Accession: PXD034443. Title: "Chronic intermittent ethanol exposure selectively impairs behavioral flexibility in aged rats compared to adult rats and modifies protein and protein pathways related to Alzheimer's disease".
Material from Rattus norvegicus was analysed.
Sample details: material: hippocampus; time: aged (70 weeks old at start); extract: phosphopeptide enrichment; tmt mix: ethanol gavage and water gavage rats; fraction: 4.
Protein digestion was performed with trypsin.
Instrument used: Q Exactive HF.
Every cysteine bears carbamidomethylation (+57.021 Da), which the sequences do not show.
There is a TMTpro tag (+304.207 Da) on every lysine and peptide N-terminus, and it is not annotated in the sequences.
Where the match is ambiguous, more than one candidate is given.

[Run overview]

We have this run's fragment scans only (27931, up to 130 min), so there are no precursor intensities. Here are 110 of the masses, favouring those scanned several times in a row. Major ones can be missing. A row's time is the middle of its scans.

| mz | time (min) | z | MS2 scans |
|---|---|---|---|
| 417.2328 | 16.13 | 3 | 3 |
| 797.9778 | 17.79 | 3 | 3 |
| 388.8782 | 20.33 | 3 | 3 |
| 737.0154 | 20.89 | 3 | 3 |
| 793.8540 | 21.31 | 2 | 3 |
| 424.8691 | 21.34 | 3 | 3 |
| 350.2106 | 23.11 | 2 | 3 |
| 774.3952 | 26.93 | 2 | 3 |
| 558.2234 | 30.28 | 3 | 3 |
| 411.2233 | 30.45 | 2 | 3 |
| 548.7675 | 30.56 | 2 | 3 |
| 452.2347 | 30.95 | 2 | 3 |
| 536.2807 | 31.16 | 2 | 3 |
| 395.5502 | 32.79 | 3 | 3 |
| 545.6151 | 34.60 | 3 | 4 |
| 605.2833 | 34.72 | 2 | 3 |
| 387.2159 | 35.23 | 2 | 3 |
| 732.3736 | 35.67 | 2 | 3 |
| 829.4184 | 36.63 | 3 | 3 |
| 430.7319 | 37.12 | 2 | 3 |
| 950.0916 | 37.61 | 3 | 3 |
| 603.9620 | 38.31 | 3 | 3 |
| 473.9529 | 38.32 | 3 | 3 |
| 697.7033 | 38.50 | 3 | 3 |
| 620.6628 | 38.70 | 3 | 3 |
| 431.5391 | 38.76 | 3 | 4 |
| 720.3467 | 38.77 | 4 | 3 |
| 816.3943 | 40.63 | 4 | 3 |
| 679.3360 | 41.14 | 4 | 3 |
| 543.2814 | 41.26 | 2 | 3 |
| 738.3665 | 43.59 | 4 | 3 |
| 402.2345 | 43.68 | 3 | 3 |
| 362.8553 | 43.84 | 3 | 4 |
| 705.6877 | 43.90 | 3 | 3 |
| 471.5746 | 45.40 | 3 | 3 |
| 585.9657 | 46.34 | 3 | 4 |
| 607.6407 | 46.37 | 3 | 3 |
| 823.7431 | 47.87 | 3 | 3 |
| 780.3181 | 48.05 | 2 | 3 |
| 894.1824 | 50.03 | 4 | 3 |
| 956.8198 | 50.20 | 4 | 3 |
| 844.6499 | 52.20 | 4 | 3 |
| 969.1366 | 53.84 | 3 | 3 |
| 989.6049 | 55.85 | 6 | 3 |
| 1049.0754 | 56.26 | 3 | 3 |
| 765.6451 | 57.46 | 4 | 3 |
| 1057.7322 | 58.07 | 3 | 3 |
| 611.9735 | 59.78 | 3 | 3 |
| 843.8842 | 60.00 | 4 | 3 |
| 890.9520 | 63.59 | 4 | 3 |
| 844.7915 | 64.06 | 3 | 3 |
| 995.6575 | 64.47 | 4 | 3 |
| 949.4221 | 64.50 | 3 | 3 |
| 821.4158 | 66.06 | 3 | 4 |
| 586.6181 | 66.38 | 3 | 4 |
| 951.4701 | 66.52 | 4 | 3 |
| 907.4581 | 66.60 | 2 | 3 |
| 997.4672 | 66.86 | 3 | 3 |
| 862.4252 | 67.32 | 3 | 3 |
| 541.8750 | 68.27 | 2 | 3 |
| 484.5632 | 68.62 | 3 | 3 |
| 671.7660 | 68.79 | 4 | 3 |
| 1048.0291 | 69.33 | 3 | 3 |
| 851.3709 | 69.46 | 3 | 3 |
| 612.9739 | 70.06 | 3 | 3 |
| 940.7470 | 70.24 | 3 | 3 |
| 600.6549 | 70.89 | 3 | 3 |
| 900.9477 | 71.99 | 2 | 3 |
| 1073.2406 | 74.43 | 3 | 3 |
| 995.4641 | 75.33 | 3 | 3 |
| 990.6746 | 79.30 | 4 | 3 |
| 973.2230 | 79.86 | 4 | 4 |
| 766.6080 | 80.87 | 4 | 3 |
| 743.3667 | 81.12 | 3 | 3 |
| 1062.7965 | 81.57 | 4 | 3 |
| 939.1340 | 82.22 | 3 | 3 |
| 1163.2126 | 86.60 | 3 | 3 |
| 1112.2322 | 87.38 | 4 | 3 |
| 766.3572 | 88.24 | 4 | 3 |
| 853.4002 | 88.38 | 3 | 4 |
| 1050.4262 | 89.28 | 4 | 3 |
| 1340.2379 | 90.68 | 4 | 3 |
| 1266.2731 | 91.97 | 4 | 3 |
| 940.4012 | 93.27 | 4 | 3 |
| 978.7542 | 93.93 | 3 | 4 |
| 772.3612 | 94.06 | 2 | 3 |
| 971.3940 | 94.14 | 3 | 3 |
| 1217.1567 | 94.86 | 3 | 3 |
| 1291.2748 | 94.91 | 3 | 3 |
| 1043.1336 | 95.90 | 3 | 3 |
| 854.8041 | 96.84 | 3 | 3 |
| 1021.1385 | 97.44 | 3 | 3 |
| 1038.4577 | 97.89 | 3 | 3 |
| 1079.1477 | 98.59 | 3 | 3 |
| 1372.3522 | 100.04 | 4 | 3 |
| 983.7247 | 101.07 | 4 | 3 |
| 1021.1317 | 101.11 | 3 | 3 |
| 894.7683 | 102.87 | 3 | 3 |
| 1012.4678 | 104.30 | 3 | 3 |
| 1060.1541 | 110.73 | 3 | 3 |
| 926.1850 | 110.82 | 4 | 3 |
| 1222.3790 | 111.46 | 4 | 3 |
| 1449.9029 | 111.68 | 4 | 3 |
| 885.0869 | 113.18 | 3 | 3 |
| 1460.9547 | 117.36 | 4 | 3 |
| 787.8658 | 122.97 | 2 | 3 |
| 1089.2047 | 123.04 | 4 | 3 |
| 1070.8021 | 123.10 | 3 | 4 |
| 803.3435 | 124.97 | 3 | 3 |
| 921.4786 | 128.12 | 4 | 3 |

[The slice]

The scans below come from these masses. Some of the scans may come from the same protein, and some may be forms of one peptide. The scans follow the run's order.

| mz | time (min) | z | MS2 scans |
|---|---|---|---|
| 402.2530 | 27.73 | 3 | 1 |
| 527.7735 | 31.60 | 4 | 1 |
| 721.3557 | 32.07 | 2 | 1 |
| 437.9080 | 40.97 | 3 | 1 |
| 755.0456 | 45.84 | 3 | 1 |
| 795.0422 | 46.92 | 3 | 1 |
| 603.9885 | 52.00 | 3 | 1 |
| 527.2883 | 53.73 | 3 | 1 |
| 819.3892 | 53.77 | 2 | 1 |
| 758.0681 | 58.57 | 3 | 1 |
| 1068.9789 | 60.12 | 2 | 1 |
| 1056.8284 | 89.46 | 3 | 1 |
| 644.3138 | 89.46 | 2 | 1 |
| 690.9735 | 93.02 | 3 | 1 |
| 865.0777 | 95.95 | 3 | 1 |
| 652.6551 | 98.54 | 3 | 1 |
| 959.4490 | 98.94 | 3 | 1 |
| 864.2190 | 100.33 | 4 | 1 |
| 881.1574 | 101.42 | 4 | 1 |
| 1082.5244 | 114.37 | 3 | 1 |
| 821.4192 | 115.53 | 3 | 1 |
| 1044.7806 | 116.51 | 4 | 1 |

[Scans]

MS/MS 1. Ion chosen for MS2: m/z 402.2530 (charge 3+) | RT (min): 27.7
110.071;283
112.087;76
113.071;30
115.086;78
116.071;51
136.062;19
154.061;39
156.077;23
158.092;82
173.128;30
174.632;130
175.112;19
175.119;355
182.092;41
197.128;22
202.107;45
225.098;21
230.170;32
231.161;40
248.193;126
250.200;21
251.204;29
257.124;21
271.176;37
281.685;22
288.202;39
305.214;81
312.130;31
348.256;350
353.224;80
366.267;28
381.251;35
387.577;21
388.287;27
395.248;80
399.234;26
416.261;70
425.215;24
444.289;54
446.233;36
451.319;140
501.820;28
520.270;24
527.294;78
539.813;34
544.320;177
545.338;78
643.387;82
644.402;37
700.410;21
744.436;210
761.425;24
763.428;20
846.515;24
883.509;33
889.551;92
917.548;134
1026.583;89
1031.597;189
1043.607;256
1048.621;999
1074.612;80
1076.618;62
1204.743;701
Peak assignments: 112.087: imm. R-NH3, 158.092: y1-NH3+, 175.119: y1+, 231.161: b1++, 271.176: y2-NH3+, 281.685: b2++, 288.202: y2+, 305.214: whole tag, 395.248: b4++, 399.234: y3-NH3+, 416.261: y3+, 527.294: y4-NH3+, 544.320: y4+, 545.338: b2-NH3+, 643.387: y5+, 644.402: b3-NH3+, 744.436: y6+, 889.551: a5+, 917.548: b5+, 1204.743: parent+
Candidates:
1) RTVQQLR [firm]

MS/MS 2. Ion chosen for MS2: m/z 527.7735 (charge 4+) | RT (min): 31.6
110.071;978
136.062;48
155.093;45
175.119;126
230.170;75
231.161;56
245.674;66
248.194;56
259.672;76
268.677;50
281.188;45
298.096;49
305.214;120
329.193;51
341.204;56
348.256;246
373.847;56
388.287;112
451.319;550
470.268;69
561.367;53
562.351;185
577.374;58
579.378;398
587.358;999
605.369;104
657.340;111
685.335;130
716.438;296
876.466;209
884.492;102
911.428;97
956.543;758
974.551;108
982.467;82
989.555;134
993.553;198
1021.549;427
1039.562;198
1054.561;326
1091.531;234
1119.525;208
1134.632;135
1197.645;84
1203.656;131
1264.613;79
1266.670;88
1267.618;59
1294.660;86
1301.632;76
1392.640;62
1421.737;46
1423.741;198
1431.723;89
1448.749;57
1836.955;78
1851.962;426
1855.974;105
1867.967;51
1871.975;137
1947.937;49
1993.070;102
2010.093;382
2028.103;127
Peak assignments: 110.071: imm. H, 231.161: b1++, 259.672: b2++, 298.096: int. CH, 305.214: whole tag, 373.847: b7+++, 451.319: y1+, 561.367: y2-H2O+, 562.351: y2-NH3+, 579.378: y2+, 587.358: b3-H3PO4+, 657.340: a3+, 685.335: b3+, 716.438: y3+, 876.466: y4+, 884.492: b6-H3PO4+, 911.428: b5+, 982.467: b6+, 989.555: y5+, 1021.549: b7-H3PO4+, 1091.531: a7+, 1119.525: b7+, 1134.632: b8-H3PO4+, 1197.645: y7+, 1294.660: b9-H3PO4+, 1392.640: b9+, 1423.741: y9+, 1431.723: b10-H3PO4+
Candidates:
1) RGS(+79.97)PEAHLCHQK [firm]

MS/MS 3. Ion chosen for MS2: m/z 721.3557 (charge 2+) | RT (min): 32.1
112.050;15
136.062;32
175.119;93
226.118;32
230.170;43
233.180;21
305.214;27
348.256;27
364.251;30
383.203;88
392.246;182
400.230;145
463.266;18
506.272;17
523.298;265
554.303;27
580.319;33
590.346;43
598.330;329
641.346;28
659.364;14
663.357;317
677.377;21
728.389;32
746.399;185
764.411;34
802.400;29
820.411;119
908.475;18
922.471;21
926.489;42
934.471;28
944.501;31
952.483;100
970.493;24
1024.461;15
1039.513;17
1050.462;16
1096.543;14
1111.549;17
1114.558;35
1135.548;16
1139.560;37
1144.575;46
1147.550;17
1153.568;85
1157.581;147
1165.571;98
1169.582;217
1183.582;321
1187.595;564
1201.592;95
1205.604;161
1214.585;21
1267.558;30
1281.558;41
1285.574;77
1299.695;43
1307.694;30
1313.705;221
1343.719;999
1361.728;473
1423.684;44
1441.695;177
Peak assignments: 175.119: y1+, 305.214: whole tag, 364.251: a1+, 383.203: y3-NH3+, 392.246: b1+, 400.230: y3+, 580.319: y5-H2O+, 590.346: b3+, 598.330: y5+, 659.364: b4-H2O+, 677.377: b4+, 746.399: b5-H3PO4+, 944.501: b7-H3PO4+, 952.483: y9-H3PO4+, 1024.461: b7-H2O+, 1050.462: y9+, 1441.695: parent+
Candidates:
1) SPTSS(+79.97)PTPQR [good]

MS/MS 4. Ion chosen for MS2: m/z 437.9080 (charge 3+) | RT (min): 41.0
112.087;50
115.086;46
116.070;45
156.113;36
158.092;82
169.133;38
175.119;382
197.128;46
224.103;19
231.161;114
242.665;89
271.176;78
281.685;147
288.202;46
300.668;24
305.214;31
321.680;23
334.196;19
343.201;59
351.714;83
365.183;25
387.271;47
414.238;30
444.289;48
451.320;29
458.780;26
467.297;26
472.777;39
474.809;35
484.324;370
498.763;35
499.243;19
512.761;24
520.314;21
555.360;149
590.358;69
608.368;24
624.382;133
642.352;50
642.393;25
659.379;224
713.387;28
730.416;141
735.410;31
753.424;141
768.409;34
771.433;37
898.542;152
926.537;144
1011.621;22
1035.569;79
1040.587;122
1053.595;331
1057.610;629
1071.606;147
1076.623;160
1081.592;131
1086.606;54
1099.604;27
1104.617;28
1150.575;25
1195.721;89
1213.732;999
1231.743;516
Peak assignments: 112.087: imm. R-NH3, 158.092: y1-NH3+, 175.119: y1+, 231.161: b1++, 242.665: y4++, 271.176: y2-NH3+, 288.202: y2+, 305.214: whole tag, 387.271: y3+, 414.238: b5-H3PO4++, 467.297: y4-NH3+, 484.324: y4+, 512.761: b6++, 520.314: b7-H3PO4++, 555.360: y5+, 590.358: b2+, 624.382: y6-H3PO4+, 659.379: b3-H3PO4+, 730.416: b4-H3PO4+, 753.424: y7-H3PO4+, 926.537: b6-H3PO4+
Candidates:
1) RES(+79.97)APVIR [firm]

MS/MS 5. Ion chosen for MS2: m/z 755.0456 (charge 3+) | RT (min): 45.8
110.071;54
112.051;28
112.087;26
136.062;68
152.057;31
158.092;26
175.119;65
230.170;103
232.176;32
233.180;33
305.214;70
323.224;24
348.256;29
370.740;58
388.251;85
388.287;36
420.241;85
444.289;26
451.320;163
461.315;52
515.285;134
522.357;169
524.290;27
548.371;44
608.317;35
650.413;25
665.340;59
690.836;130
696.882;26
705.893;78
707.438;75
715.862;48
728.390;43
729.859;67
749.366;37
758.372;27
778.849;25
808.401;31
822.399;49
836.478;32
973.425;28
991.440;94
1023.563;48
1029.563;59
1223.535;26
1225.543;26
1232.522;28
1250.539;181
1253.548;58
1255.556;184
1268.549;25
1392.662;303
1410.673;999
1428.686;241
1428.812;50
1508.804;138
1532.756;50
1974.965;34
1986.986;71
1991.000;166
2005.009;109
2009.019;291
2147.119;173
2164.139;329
Peak assignments: 112.087: imm. R-NH3, 305.214: whole tag, 370.740: b4-H3PO4++, 451.320: y1+, 461.315: b1+, 515.285: b7-H3PO4++, 522.357: y2+, 608.317: b9-H3PO4++, 650.413: y3+, 665.340: b10-H3PO4++, 707.438: y4+, 729.859: b11-H3PO4++, 749.366: parent-NH3+++, 758.372: b12-H3PO4++, 778.849: b11++, 822.399: b13-H3PO4++, 836.478: y5+, 1029.563: b7-H3PO4+
Candidates:
1) RPLS(+79.97)SSDEGNEGQAK [good]
2) RPLSSS(+79.97)DEGNEGQAK [speculative]
Localization is not certain.

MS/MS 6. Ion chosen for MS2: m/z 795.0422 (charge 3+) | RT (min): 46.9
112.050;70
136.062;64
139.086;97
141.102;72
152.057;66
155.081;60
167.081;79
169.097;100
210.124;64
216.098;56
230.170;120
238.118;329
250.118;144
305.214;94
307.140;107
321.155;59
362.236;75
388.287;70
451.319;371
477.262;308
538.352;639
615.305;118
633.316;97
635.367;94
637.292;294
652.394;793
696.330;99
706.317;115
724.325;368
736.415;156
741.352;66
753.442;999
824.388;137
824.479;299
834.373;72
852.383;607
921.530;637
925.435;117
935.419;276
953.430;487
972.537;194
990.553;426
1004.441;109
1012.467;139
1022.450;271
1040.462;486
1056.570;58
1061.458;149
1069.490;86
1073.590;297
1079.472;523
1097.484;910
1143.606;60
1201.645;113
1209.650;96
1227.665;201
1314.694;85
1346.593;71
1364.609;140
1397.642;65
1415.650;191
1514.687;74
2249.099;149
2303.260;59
Peak assignments: 141.102: int. PA-CO, 155.081: int. GP, 169.097: int. PA, 216.098: int. SQ, 305.214: whole tag, 362.236: b1+, 451.319: y1+, 477.262: b2+, 538.352: y2+, 635.367: y3-NH3+, 637.292: b3+, 652.394: y3+, 696.330: a4+, 706.317: b4-H2O+, 724.325: b4+, 736.415: y4-NH3+, 753.442: y4+, 824.388: a5+, 824.479: y5+, 834.373: b5-H2O+, 852.383: b5+, 921.530: y6+, 925.435: a6+, 935.419: b6-H2O+, 953.430: b6+, 990.553: y7-H3PO4+, 1012.467: a7+, 1022.450: b7-H2O+, 1040.462: b7+, 1069.490: a8+, 1079.472: b8-H2O+, 1097.484: b8+, 1364.609: b11-H3PO4+
Candidates:
1) GDCSQTSGPTS(+79.97)PATNSK [good]
2) GDCSQTSGPT(+79.97)SPATNSK [speculative]
Localization is not certain.

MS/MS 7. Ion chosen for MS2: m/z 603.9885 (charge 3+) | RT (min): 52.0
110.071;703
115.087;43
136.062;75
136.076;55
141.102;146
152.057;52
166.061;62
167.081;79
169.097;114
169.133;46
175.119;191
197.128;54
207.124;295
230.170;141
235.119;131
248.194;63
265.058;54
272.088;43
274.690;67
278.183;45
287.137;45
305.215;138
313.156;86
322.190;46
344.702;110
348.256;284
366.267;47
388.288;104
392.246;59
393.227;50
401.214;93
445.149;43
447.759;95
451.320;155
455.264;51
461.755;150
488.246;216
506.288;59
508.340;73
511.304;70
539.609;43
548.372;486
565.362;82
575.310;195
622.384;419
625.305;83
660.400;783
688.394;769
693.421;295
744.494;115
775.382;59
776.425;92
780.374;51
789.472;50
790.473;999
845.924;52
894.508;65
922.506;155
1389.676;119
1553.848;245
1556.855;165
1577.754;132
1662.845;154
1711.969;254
Peak assignments: 110.071: imm. H, 305.215: whole tag, 392.246: b1+, 451.320: y1+, 461.755: b6-H3PO4++, 506.288: b2+, 508.340: y2+, 565.362: y3+, 575.310: b3-H3PO4+, 622.384: y4+, 688.394: b4-H3PO4+, 693.421: y5+, 790.473: y6+, 922.506: b6-H3PO4+
Candidates:
1) SNS(+79.97)LPHPAGGGK [firm]

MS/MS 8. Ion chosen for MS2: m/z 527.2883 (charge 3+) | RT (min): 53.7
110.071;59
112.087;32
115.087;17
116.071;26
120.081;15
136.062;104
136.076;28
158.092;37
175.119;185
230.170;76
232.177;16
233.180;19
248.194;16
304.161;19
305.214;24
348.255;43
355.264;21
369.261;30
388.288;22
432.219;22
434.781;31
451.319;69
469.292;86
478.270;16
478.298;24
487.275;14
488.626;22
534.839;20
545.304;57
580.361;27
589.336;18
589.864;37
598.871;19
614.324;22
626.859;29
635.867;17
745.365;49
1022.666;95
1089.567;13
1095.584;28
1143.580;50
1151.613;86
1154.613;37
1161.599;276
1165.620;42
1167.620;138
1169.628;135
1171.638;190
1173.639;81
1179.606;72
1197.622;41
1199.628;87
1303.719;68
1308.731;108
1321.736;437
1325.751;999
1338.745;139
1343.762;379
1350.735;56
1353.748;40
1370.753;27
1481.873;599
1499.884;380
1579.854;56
Peak assignments: 112.087: imm. R-NH3, 158.092: y1-NH3+, 175.119: y1+, 304.161: y2+, 305.214: whole tag, 369.261: b1++, 432.219: y3+, 434.781: b2++, 469.292: b3-H3PO4++, 545.304: y4+, 589.864: b5-H3PO4++, 614.324: y5-H3PO4+, 745.365: y6-H3PO4+, 1579.854: parent+
Candidates:
1) KMS(+79.97)LQER [good]

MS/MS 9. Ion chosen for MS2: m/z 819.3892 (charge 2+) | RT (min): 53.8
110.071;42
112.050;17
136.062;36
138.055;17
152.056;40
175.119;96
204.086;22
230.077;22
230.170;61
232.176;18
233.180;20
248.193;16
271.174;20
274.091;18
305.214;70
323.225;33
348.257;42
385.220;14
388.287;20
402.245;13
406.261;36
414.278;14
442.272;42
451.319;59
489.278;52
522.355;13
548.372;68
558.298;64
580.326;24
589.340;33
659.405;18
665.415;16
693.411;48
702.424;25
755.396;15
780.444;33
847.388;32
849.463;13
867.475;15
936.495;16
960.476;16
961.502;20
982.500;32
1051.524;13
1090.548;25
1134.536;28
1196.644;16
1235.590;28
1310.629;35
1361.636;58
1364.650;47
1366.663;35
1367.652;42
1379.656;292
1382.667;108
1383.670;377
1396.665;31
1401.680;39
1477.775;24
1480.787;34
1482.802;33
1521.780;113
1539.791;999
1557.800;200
Peak assignments: 175.119: y1+, 271.174: y2-NH3+, 305.214: whole tag, 385.220: y3-NH3+, 402.245: y3+, 406.261: b1+, 489.278: y4+, 558.298: y5-H3PO4+, 580.326: b3+, 665.415: a4+, 693.411: b4+, 780.444: b5+, 847.388: y8-H3PO4+, 849.463: b6-H2O+, 867.475: b6+, 960.476: y9-H3PO4+, 982.500: b7+, 1051.524: b8-H3PO4+, 1134.536: y11-H3PO4+
Candidates:
1) TSSLSSDS(+79.97)SNLR [good]

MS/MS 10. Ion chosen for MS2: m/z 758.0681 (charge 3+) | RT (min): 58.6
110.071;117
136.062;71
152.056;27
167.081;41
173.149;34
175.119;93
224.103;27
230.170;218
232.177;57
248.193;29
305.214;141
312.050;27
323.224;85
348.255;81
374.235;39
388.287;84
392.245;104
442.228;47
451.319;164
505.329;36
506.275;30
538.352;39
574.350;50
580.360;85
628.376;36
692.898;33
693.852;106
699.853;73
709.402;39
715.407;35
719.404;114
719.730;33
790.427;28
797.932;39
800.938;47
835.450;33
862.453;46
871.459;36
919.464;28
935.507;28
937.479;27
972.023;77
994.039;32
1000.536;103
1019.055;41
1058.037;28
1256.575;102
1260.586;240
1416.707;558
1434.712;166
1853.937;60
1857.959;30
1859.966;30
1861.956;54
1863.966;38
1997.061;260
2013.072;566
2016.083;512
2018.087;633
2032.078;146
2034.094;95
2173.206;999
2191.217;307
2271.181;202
Peak assignments: 305.214: whole tag, 392.245: b1+, 451.319: y1+, 505.329: b2+, 574.350: b3-H3PO4+, 580.360: y2+, 628.376: y5++, 692.898: y6++, 709.402: y3+, 790.427: b5-H3PO4+, 797.932: b9-H3PO4++, 800.938: y8++, 835.450: y9-H3PO4++, 862.453: b10-H3PO4++, 919.464: b6-H3PO4+
Candidates:
1) SLS(+79.97)SEENKEEK [good]

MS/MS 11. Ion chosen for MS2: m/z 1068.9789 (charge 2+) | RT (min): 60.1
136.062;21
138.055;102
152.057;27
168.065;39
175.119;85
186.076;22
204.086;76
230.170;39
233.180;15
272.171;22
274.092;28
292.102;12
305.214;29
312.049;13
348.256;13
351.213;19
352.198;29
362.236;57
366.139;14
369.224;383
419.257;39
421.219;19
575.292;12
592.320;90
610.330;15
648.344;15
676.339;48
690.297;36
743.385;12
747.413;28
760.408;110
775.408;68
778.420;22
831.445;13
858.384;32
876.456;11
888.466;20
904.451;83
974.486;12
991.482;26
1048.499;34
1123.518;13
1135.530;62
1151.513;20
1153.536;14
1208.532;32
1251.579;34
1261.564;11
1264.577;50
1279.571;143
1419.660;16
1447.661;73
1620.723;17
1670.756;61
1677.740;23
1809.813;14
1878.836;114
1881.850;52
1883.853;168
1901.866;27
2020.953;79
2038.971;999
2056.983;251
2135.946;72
Peak assignments: 175.119: y1+, 272.171: y2+, 305.214: whole tag, 351.213: y3-H2O+, 352.198: y3-NH3+, 362.236: b1+, 369.224: y3+, 419.257: b2+, 592.320: y6-H3PO4+, 648.344: a4+, 676.339: b4+, 690.297: y6+, 747.413: a5+, 760.408: y8-H3PO4+, 775.408: b5+, 831.445: y9-H3PO4+, 858.384: y8+, 876.456: a6+, 888.466: y10-H3PO4+, 904.451: b6+, 991.482: b7+, 1048.499: y11-H3PO4+, 1123.518: a8+, 1135.530: y12-H3PO4+, 1151.513: b8+, 1208.532: b9+, 1251.579: a10+, 1261.564: b10-H2O+, 1264.577: y13-H3PO4+, 1279.571: b10+, 1419.660: a12+, 1447.661: b12+, 1620.723: y16-H3PO4+, 1670.756: b15-H3PO4+, 1677.740: y17-H3PO4+
Candidates:
1) GGPCVESCGAPAPGS(+79.97)PPR [firm]

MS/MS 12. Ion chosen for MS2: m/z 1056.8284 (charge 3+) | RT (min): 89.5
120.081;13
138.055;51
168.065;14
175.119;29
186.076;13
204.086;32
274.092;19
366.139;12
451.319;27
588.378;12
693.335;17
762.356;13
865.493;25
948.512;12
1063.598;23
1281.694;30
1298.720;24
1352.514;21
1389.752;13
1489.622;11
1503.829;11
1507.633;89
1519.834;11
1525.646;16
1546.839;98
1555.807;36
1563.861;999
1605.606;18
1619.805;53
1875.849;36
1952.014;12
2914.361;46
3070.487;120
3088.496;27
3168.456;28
Peak assignments: 120.081: imm. F, 175.119: y1+, 693.335: b4+, 762.356: b5-H3PO4+, 948.512: y8+, 1281.694: y11-NH3+, 1298.720: y11+, 1507.633: b12-H3PO4+, 1546.839: y14-NH3+, 1563.861: y14+, 1605.606: b12+, 3168.456: parent+
Candidates:
1) GSEDS(+79.97)GEEEVSDPPAPPRPEFTSVIR [tentative]
2) GSEDSGEEEVS(+79.97)DPPAPPRPEFTSVIR [speculative]
Localization is not certain.

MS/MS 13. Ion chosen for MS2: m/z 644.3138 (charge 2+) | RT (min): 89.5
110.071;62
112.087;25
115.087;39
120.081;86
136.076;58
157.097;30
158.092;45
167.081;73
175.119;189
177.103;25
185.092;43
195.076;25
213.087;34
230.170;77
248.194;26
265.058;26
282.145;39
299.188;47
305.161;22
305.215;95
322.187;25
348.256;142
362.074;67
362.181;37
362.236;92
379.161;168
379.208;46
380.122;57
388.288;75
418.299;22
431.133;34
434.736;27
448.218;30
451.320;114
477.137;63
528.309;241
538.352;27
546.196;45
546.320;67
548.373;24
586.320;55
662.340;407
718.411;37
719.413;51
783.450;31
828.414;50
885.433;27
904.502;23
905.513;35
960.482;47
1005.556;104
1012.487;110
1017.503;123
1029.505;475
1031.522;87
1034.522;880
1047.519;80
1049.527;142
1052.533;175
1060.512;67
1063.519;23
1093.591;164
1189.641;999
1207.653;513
Peak assignments: 112.087: imm. R-NH3, 120.081: imm. F, 158.092: y1-NH3+, 175.119: y1+, 305.161: y2-NH3+, 305.215: whole tag, 322.187: y2+, 362.181: y3-NH3+, 362.236: b1+, 379.208: y3+, 528.309: b3-H3PO4+, 662.340: y5+, 828.414: y7-H3PO4+
Candidates:
1) GPS(+79.97)PWGFR [good]

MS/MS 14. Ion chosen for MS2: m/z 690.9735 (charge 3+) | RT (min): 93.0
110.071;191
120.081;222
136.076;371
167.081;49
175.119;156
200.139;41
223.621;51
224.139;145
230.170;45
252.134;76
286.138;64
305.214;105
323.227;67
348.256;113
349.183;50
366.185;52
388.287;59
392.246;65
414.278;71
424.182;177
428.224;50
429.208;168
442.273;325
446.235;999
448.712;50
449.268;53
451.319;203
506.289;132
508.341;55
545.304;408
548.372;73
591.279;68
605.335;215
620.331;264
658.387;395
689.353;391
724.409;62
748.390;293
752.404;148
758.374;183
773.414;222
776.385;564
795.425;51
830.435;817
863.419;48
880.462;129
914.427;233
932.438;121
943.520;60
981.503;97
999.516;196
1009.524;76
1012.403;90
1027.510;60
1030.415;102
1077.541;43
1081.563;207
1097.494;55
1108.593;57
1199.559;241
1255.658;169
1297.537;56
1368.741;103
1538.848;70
Peak assignments: 175.119: y1+, 223.621: y4++, 286.138: int. LGD, 305.214: whole tag, 349.183: y3+, 392.246: b1+, 428.224: y4-H2O+, 429.208: y4-NH3+, 446.235: y4+, 449.268: b2+, 506.289: b3+, 545.304: y5+, 620.331: b4+, 658.387: y6+, 689.353: b5-H3PO4+, 773.414: y7+, 776.385: b6-H3PO4+, 830.435: y8+, 863.419: b7-H3PO4+, 943.520: y9+, 1030.415: b8-H3PO4+
Candidates:
1) SGGNS(+79.97)SSS(+79.97)LGDIVPSSR [fair]
2) SGGNSS(+79.97)SS(+79.97)LGDIVPSSR [speculative]
3) SGGNSSS(+79.97)S(+79.97)LGDIVPSSR [speculative]
Localization is not certain.

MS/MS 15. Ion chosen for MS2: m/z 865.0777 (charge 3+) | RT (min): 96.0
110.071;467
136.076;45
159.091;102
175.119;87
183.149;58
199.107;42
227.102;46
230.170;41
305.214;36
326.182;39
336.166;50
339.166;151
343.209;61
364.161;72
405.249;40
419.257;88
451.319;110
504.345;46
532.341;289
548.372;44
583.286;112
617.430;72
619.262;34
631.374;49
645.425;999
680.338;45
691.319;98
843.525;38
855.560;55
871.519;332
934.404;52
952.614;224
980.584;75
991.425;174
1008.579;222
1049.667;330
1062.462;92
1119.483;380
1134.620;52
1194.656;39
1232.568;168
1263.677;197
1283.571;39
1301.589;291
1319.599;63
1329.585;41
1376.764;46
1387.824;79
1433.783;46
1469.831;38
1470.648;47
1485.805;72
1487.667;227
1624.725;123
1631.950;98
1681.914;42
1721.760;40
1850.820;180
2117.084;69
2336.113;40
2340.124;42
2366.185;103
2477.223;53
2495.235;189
Peak assignments: 110.071: imm. H, 159.091: imm. W, 175.119: y1+, 199.107: int. TP, 227.102: int. PE, 305.214: whole tag, 326.182: y3-NH3+, 343.209: y3+, 364.161: int. PEH, 419.257: b1+, 504.345: a2+, 532.341: b2+, 617.430: a3+, 645.425: b3+, 691.319: y6+, 843.525: a5+, 871.519: b5+, 934.404: y8+, 980.584: a6+, 991.425: y9+, 1008.579: b6+, 1062.462: y10+, 1119.483: y11+, 1194.656: b7+, 1232.568: y12+, 1263.677: b8-H3PO4+, 1301.589: y13-H3PO4+, 1376.764: b9-H3PO4+, 1433.783: b10-H3PO4+, 1487.667: y14-H3PO4+, 1624.725: y15-H3PO4+, 1850.820: y17-H3PO4+
Candidates:
1) NLIPEHWS(+79.97)LGAGNESCTPAR [firm]

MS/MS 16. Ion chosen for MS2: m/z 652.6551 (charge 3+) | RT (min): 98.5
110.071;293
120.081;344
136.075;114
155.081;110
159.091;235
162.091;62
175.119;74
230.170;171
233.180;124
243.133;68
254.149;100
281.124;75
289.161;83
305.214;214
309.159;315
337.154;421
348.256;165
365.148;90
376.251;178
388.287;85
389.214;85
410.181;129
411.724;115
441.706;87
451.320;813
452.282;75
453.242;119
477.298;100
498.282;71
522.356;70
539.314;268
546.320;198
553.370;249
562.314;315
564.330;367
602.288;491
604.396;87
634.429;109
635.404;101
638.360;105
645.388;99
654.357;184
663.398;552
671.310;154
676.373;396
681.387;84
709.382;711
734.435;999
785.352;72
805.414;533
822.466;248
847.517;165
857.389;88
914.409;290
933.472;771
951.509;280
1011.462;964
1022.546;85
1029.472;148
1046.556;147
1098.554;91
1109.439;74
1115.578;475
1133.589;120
Peak assignments: 159.091: imm. W, 175.119: y1+, 289.161: y2+, 305.214: whole tag, 348.256: a1+, 376.251: b1+, 477.298: b2+, 546.320: b3-H2O+, 564.330: b3+, 602.288: y5+, 635.404: a4+, 645.388: b4-H2O+, 663.398: b4+, 671.310: y6-H3PO4+, 734.435: b5+, 847.517: b6+, 857.389: y7-H3PO4+, 914.409: y8-H3PO4+, 1011.462: y9-H3PO4+, 1109.439: y9+
Candidates:
1) ATSVALPGWS(+79.97)PSENR [firm]

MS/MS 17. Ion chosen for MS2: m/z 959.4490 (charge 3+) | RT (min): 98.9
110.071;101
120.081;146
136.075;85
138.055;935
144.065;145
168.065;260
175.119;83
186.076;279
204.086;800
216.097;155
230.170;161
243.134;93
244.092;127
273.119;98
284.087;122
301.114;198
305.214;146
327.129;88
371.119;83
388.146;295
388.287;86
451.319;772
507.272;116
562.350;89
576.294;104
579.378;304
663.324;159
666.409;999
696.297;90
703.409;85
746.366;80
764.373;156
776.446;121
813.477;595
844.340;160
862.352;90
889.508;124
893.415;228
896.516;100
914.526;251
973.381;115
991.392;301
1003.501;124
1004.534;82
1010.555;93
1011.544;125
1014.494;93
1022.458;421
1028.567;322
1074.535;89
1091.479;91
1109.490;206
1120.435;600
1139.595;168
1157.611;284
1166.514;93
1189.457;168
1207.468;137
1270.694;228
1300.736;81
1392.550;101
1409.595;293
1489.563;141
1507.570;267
Peak assignments: 120.081: imm. F, 216.097: int. NT, 243.134: int. LE, 244.092: int. QD, 273.119: int. SGQ, 301.114: int. GQD, 305.214: whole tag, 388.146: int. SGQD, 451.319: y1+, 507.272: b2+, 562.350: y2-NH3+, 576.294: b3-H3PO4+, 579.378: y2+, 663.324: b4-H3PO4+, 666.409: y3+, 764.373: b5-H3PO4+, 813.477: y4+, 844.340: b5-H2O+, 862.352: b5+, 893.415: b6-H3PO4+, 896.516: y5-H2O+, 914.526: y5+, 973.381: b6-H2O+, 991.392: b6+, 1010.555: y6-H2O+, 1011.544: y6-NH3+, 1022.458: b7-H3PO4+, 1028.567: y6+, 1109.490: b8-H3PO4+, 1120.435: b7+, 1139.595: y7-H2O+, 1157.611: y7+, 1166.514: b9-H3PO4+, 1189.457: b8-H2O+, 1207.468: b8+, 1270.694: y8+, 1392.550: b10+, 1409.595: b11-H3PO4+, 1489.563: b11-H2O+, 1507.570: b11+
Candidates:
1) SDS(+79.97)STEESGQDVLENTFSQK [good]
2) SDSS(+79.97)TEESGQDVLENTFSQK [speculative]
Localization is not certain.

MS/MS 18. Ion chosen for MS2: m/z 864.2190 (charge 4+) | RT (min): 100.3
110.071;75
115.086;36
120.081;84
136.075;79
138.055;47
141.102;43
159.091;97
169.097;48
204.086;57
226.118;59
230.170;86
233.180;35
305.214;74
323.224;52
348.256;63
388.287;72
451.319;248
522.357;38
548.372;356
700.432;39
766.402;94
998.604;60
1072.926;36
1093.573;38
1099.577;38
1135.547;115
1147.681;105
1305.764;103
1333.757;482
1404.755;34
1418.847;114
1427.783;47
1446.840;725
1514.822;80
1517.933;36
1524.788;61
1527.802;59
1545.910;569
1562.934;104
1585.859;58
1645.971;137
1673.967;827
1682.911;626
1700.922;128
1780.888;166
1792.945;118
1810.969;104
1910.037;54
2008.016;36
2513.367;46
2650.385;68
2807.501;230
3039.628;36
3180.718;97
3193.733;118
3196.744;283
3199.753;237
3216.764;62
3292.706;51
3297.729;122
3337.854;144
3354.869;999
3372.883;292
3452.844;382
Peak assignments: 136.075: imm. Y, 141.102: int. PA-CO, 159.091: imm. W, 169.097: int. PA, 226.118: int. QP, 305.214: whole tag, 451.319: y1+, 548.372: y2+, 998.604: y7-H3PO4+, 1147.681: b7+, 1305.764: a8+, 1333.757: b8+, 1404.755: b24-H3PO4++, 1418.847: a9+, 1427.783: y12-H3PO4+, 1446.840: b9+, 1514.822: y13-H3PO4+, 1545.910: b10+, 1585.859: y14-H3PO4+, 1645.971: a11+, 1673.967: b11+, 1682.911: y15-H3PO4+, 1780.888: y15+, 1810.969: y16-H3PO4+, 1910.037: y17-H3PO4+, 2008.016: y17+
Candidates:
1) LIRPEYAWIVQPASGAVSDRPGAS(+79.97)PK [good]

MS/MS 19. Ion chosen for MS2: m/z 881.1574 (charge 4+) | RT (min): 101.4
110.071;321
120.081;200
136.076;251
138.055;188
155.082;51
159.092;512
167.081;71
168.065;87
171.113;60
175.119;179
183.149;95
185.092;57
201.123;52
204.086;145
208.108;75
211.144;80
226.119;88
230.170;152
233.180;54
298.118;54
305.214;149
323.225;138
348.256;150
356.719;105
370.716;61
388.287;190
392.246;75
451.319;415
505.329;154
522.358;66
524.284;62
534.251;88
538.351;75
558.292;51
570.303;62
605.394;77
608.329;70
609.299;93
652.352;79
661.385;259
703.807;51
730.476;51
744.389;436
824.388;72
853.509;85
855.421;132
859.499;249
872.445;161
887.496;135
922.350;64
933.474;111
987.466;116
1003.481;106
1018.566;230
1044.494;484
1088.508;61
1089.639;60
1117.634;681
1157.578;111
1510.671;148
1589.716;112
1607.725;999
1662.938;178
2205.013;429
Peak assignments: 110.071: imm. H, 120.081: imm. F, 136.076: imm. Y, 159.092: imm. W, 175.119: y1+, 305.214: whole tag, 392.246: b1+, 505.329: b2+, 609.299: y5+, 661.385: b4-H3PO4+, 824.388: y7+, 1003.481: b6+, 1088.508: y9+, 1510.671: y13+, 1589.716: y14-H2O+, 1607.725: y14+, 2205.013: y19+
Candidates:
1) SLSS(+79.97)PFWQPLYSHPPGMHTYSQPYSSR [fair]
2) SLS(+79.97)SPFWQPLYSHPPGMHTYSQPYSSR [speculative]
Localization is not certain.

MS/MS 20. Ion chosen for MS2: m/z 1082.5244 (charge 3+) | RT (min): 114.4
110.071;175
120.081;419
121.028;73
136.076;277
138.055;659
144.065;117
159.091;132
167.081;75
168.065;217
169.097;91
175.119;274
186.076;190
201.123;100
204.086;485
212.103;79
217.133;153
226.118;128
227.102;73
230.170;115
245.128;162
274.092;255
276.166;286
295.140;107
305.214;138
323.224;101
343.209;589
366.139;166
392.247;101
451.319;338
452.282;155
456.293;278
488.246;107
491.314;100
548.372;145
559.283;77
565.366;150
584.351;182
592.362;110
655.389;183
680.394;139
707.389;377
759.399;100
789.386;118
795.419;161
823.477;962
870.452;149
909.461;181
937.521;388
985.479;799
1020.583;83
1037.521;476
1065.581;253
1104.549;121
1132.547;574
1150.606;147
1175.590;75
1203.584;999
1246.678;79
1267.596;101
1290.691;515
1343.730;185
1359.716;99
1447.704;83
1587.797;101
Peak assignments: 120.081: imm. F, 136.076: imm. Y, 169.097: int. AP, 175.119: y1+, 201.123: int. VT, 212.103: int. NP, 217.133: int. PF-CO, 226.118: int. PQ, 245.128: int. PF, 305.214: whole tag, 343.209: y3+, 392.247: b1+, 456.293: y4+, 491.314: b2+, 584.351: y5+, 592.362: b3+, 655.389: y6+, 707.389: b4+, 823.477: y8+, 870.452: b5+, 937.521: y9+, 985.479: b6+, 1065.581: y10+, 1104.549: a7+, 1132.547: b7+, 1175.590: a8+, 1203.584: b8+, 1290.691: y12+, 1359.716: y13-H3PO4+, 1447.704: b10+, 1587.797: y15-H3PO4+
Candidates:
1) SVTDYDFAPFLNNS(+79.97)PQQNPAAQLPAR [firm]

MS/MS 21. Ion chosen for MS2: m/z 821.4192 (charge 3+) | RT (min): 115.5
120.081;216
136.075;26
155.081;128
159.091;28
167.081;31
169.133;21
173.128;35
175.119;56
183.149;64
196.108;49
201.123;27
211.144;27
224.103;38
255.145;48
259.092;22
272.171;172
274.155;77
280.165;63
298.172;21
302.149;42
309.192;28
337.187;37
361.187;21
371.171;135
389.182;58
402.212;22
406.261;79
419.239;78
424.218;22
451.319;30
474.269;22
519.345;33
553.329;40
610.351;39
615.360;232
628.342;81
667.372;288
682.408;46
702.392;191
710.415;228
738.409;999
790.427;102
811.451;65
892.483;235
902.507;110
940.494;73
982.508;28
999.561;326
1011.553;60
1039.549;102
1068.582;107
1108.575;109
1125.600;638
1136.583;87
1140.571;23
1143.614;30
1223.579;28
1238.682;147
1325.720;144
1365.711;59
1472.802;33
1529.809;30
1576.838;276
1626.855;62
Peak assignments: 120.081: imm. F, 155.081: int. PG, 173.128: int. SL-CO, 175.119: y1+, 183.149: int. PL-CO, 201.123: int. SL, 211.144: int. PL, 255.145: y2-NH3+, 272.171: y2+, 302.149: int. PGF, 389.182: int. PGFS, 402.212: y3-NH3+, 406.261: b1+, 419.239: y3+, 553.329: b2+, 610.351: b3+, 615.360: y5+, 667.372: b4+, 702.392: y6+, 710.415: a5+, 738.409: b5+, 892.483: b7+, 902.507: y8+, 999.561: y9+, 1011.553: a8+, 1039.549: b8+, 1068.582: y10-H3PO4+, 1108.575: b9-H2O+, 1125.600: y11-H3PO4+, 1223.579: y11+, 1238.682: y12-H3PO4+, 1325.720: y13-H3PO4+, 1365.711: b12-H3PO4+, 1529.809: y15-H3PO4+, 1626.855: y16-H3PO4+
Candidates:
1) TFGGAPGFSLGS(+79.97)PLSSPVFPR [firm]

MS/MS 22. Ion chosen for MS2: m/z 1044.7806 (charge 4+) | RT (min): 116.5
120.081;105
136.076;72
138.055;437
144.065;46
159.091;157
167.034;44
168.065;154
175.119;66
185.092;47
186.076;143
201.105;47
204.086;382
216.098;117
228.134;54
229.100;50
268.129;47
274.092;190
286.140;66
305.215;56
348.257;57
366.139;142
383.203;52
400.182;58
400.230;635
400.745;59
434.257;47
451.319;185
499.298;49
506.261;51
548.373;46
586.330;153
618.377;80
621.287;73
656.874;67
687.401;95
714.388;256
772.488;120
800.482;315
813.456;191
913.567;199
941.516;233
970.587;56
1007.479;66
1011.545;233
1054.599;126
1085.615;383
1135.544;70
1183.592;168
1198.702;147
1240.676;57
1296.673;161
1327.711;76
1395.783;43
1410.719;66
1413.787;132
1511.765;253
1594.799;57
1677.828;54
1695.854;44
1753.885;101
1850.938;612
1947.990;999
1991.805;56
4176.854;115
Peak assignments: 159.091: imm. W, 175.119: y1+, 201.105: int. PM-CO, 216.098: int. NT, 228.134: int. IN, 229.100: int. PM, 286.140: int. IGD, 305.215: whole tag, 383.203: y4-NH3+, 400.182: int. GDIN, 400.230: y4+, 434.257: b1+, 499.298: y5+, 506.261: int. PPPVD, 586.330: y6+, 618.377: b3+, 621.287: int. PPPVDD, 687.401: b4-H3PO4+, 714.388: y7+, 800.482: b5-H3PO4+, 813.456: y8+, 913.567: b6-H3PO4+, 941.516: y9+, 970.587: b7-H3PO4+, 1011.545: b6+, 1054.599: y10+, 1085.615: b8-H3PO4+, 1183.592: b8+, 1198.702: b9-H3PO4+, 1240.676: y11+, 1296.673: b9+, 1327.711: y12+, 1410.719: b10+, 1413.787: b11-H3PO4+, 1511.765: b11+, 1594.799: b12-H2O+, 1695.854: b13-H2O+, 1753.885: y16+, 1850.938: y17+, 1947.990: y18+
Candidates:
1) EALS(+79.97)IIGDINTTTVSTPMPPPVDDSWLQVQSVPAGR [firm]

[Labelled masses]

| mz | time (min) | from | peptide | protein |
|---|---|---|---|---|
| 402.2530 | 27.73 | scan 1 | RTVQQLR | Gng12 |
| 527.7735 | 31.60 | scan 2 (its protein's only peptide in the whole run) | RGS(+79.97)PEAHLCHQK | Mctp1 (rests on one peptide) |
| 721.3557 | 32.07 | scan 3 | SPTSS(+79.97)PTPQR | Dnm1 |
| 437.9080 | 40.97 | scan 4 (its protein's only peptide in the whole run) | RES(+79.97)APVIR | Kank4 (rests on one peptide) |
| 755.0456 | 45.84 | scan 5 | RPLS(+79.97)SSDEGNEGQAK (site uncertain) | Phactr4 |
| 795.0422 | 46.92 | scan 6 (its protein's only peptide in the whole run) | GDCSQTSGPTS(+79.97)PATNSK (site uncertain) | Zfp831 (rests on one peptide) |
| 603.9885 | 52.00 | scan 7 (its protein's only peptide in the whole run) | SNS(+79.97)LPHPAGGGK | Dmwd (rests on one peptide) |
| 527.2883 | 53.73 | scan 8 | KMS(+79.97)LQER | Camkk2 |
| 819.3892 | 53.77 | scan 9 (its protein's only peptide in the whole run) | TSSLSSDS(+79.97)SNLR | Dbndd2 (rests on one peptide) |
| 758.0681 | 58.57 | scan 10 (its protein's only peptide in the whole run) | SLS(+79.97)SEENKEEK | Sra1 (rests on one peptide) |
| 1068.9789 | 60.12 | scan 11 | GGPCVESCGAPAPGS(+79.97)PPR | Camkk2 |
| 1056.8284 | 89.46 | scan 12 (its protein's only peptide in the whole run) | GSEDS(+79.97)GEEEVSDPPAPPRPEFTSVIR (only a guess) | Npas1, if the peptide is right (rests on one peptide) |
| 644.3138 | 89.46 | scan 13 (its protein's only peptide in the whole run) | GPS(+79.97)PWGFR | Pdlim4 (rests on one peptide) |
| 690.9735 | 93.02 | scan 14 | SGGNS(+79.97)SSS(+79.97)LGDIVPSSR (site uncertain) | Cacnb2 |
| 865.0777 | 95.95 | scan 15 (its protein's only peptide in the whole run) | NLIPEHWS(+79.97)LGAGNESCTPAR | Aqp4 (rests on one peptide) |
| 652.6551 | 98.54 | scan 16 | ATSVALPGWS(+79.97)PSENR | Pkn2 |
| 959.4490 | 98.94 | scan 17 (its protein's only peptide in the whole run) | SDS(+79.97)STEESGQDVLENTFSQK (site uncertain) | Golgb1 (rests on one peptide) |
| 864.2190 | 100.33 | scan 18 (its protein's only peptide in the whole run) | LIRPEYAWIVQPASGAVSDRPGAS(+79.97)PK | Nup160 (rests on one peptide) |
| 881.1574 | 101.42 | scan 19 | SLSS(+79.97)PFWQPLYSHPPGMHTYSQPYSSR (site uncertain) | Cldn12 |
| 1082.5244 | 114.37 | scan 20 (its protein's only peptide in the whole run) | SVTDYDFAPFLNNS(+79.97)PQQNPAAQLPAR | Myo6 (rests on one peptide) |
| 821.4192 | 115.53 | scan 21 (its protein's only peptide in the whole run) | TFGGAPGFSLGS(+79.97)PLSSPVFPR | Des (rests on one peptide) |
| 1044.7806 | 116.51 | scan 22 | EALS(+79.97)IIGDINTTTVSTPMPPPVDDSWLQVQSVPAGR | Dnm1 |

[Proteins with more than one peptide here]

- Scans 3 and 22: 2 peptides of Dynamin-1 (Dnm1, P21575). These scans cover residues 737-772 and 774-783 of its 864 residues.
- Scans 8 and 11: 2 peptides of Calcium/calmodulin-dependent protein kinase kinase 2 (Camkk2, O88831). These scans cover residues 97-103 and 557-574 of its 587 residues.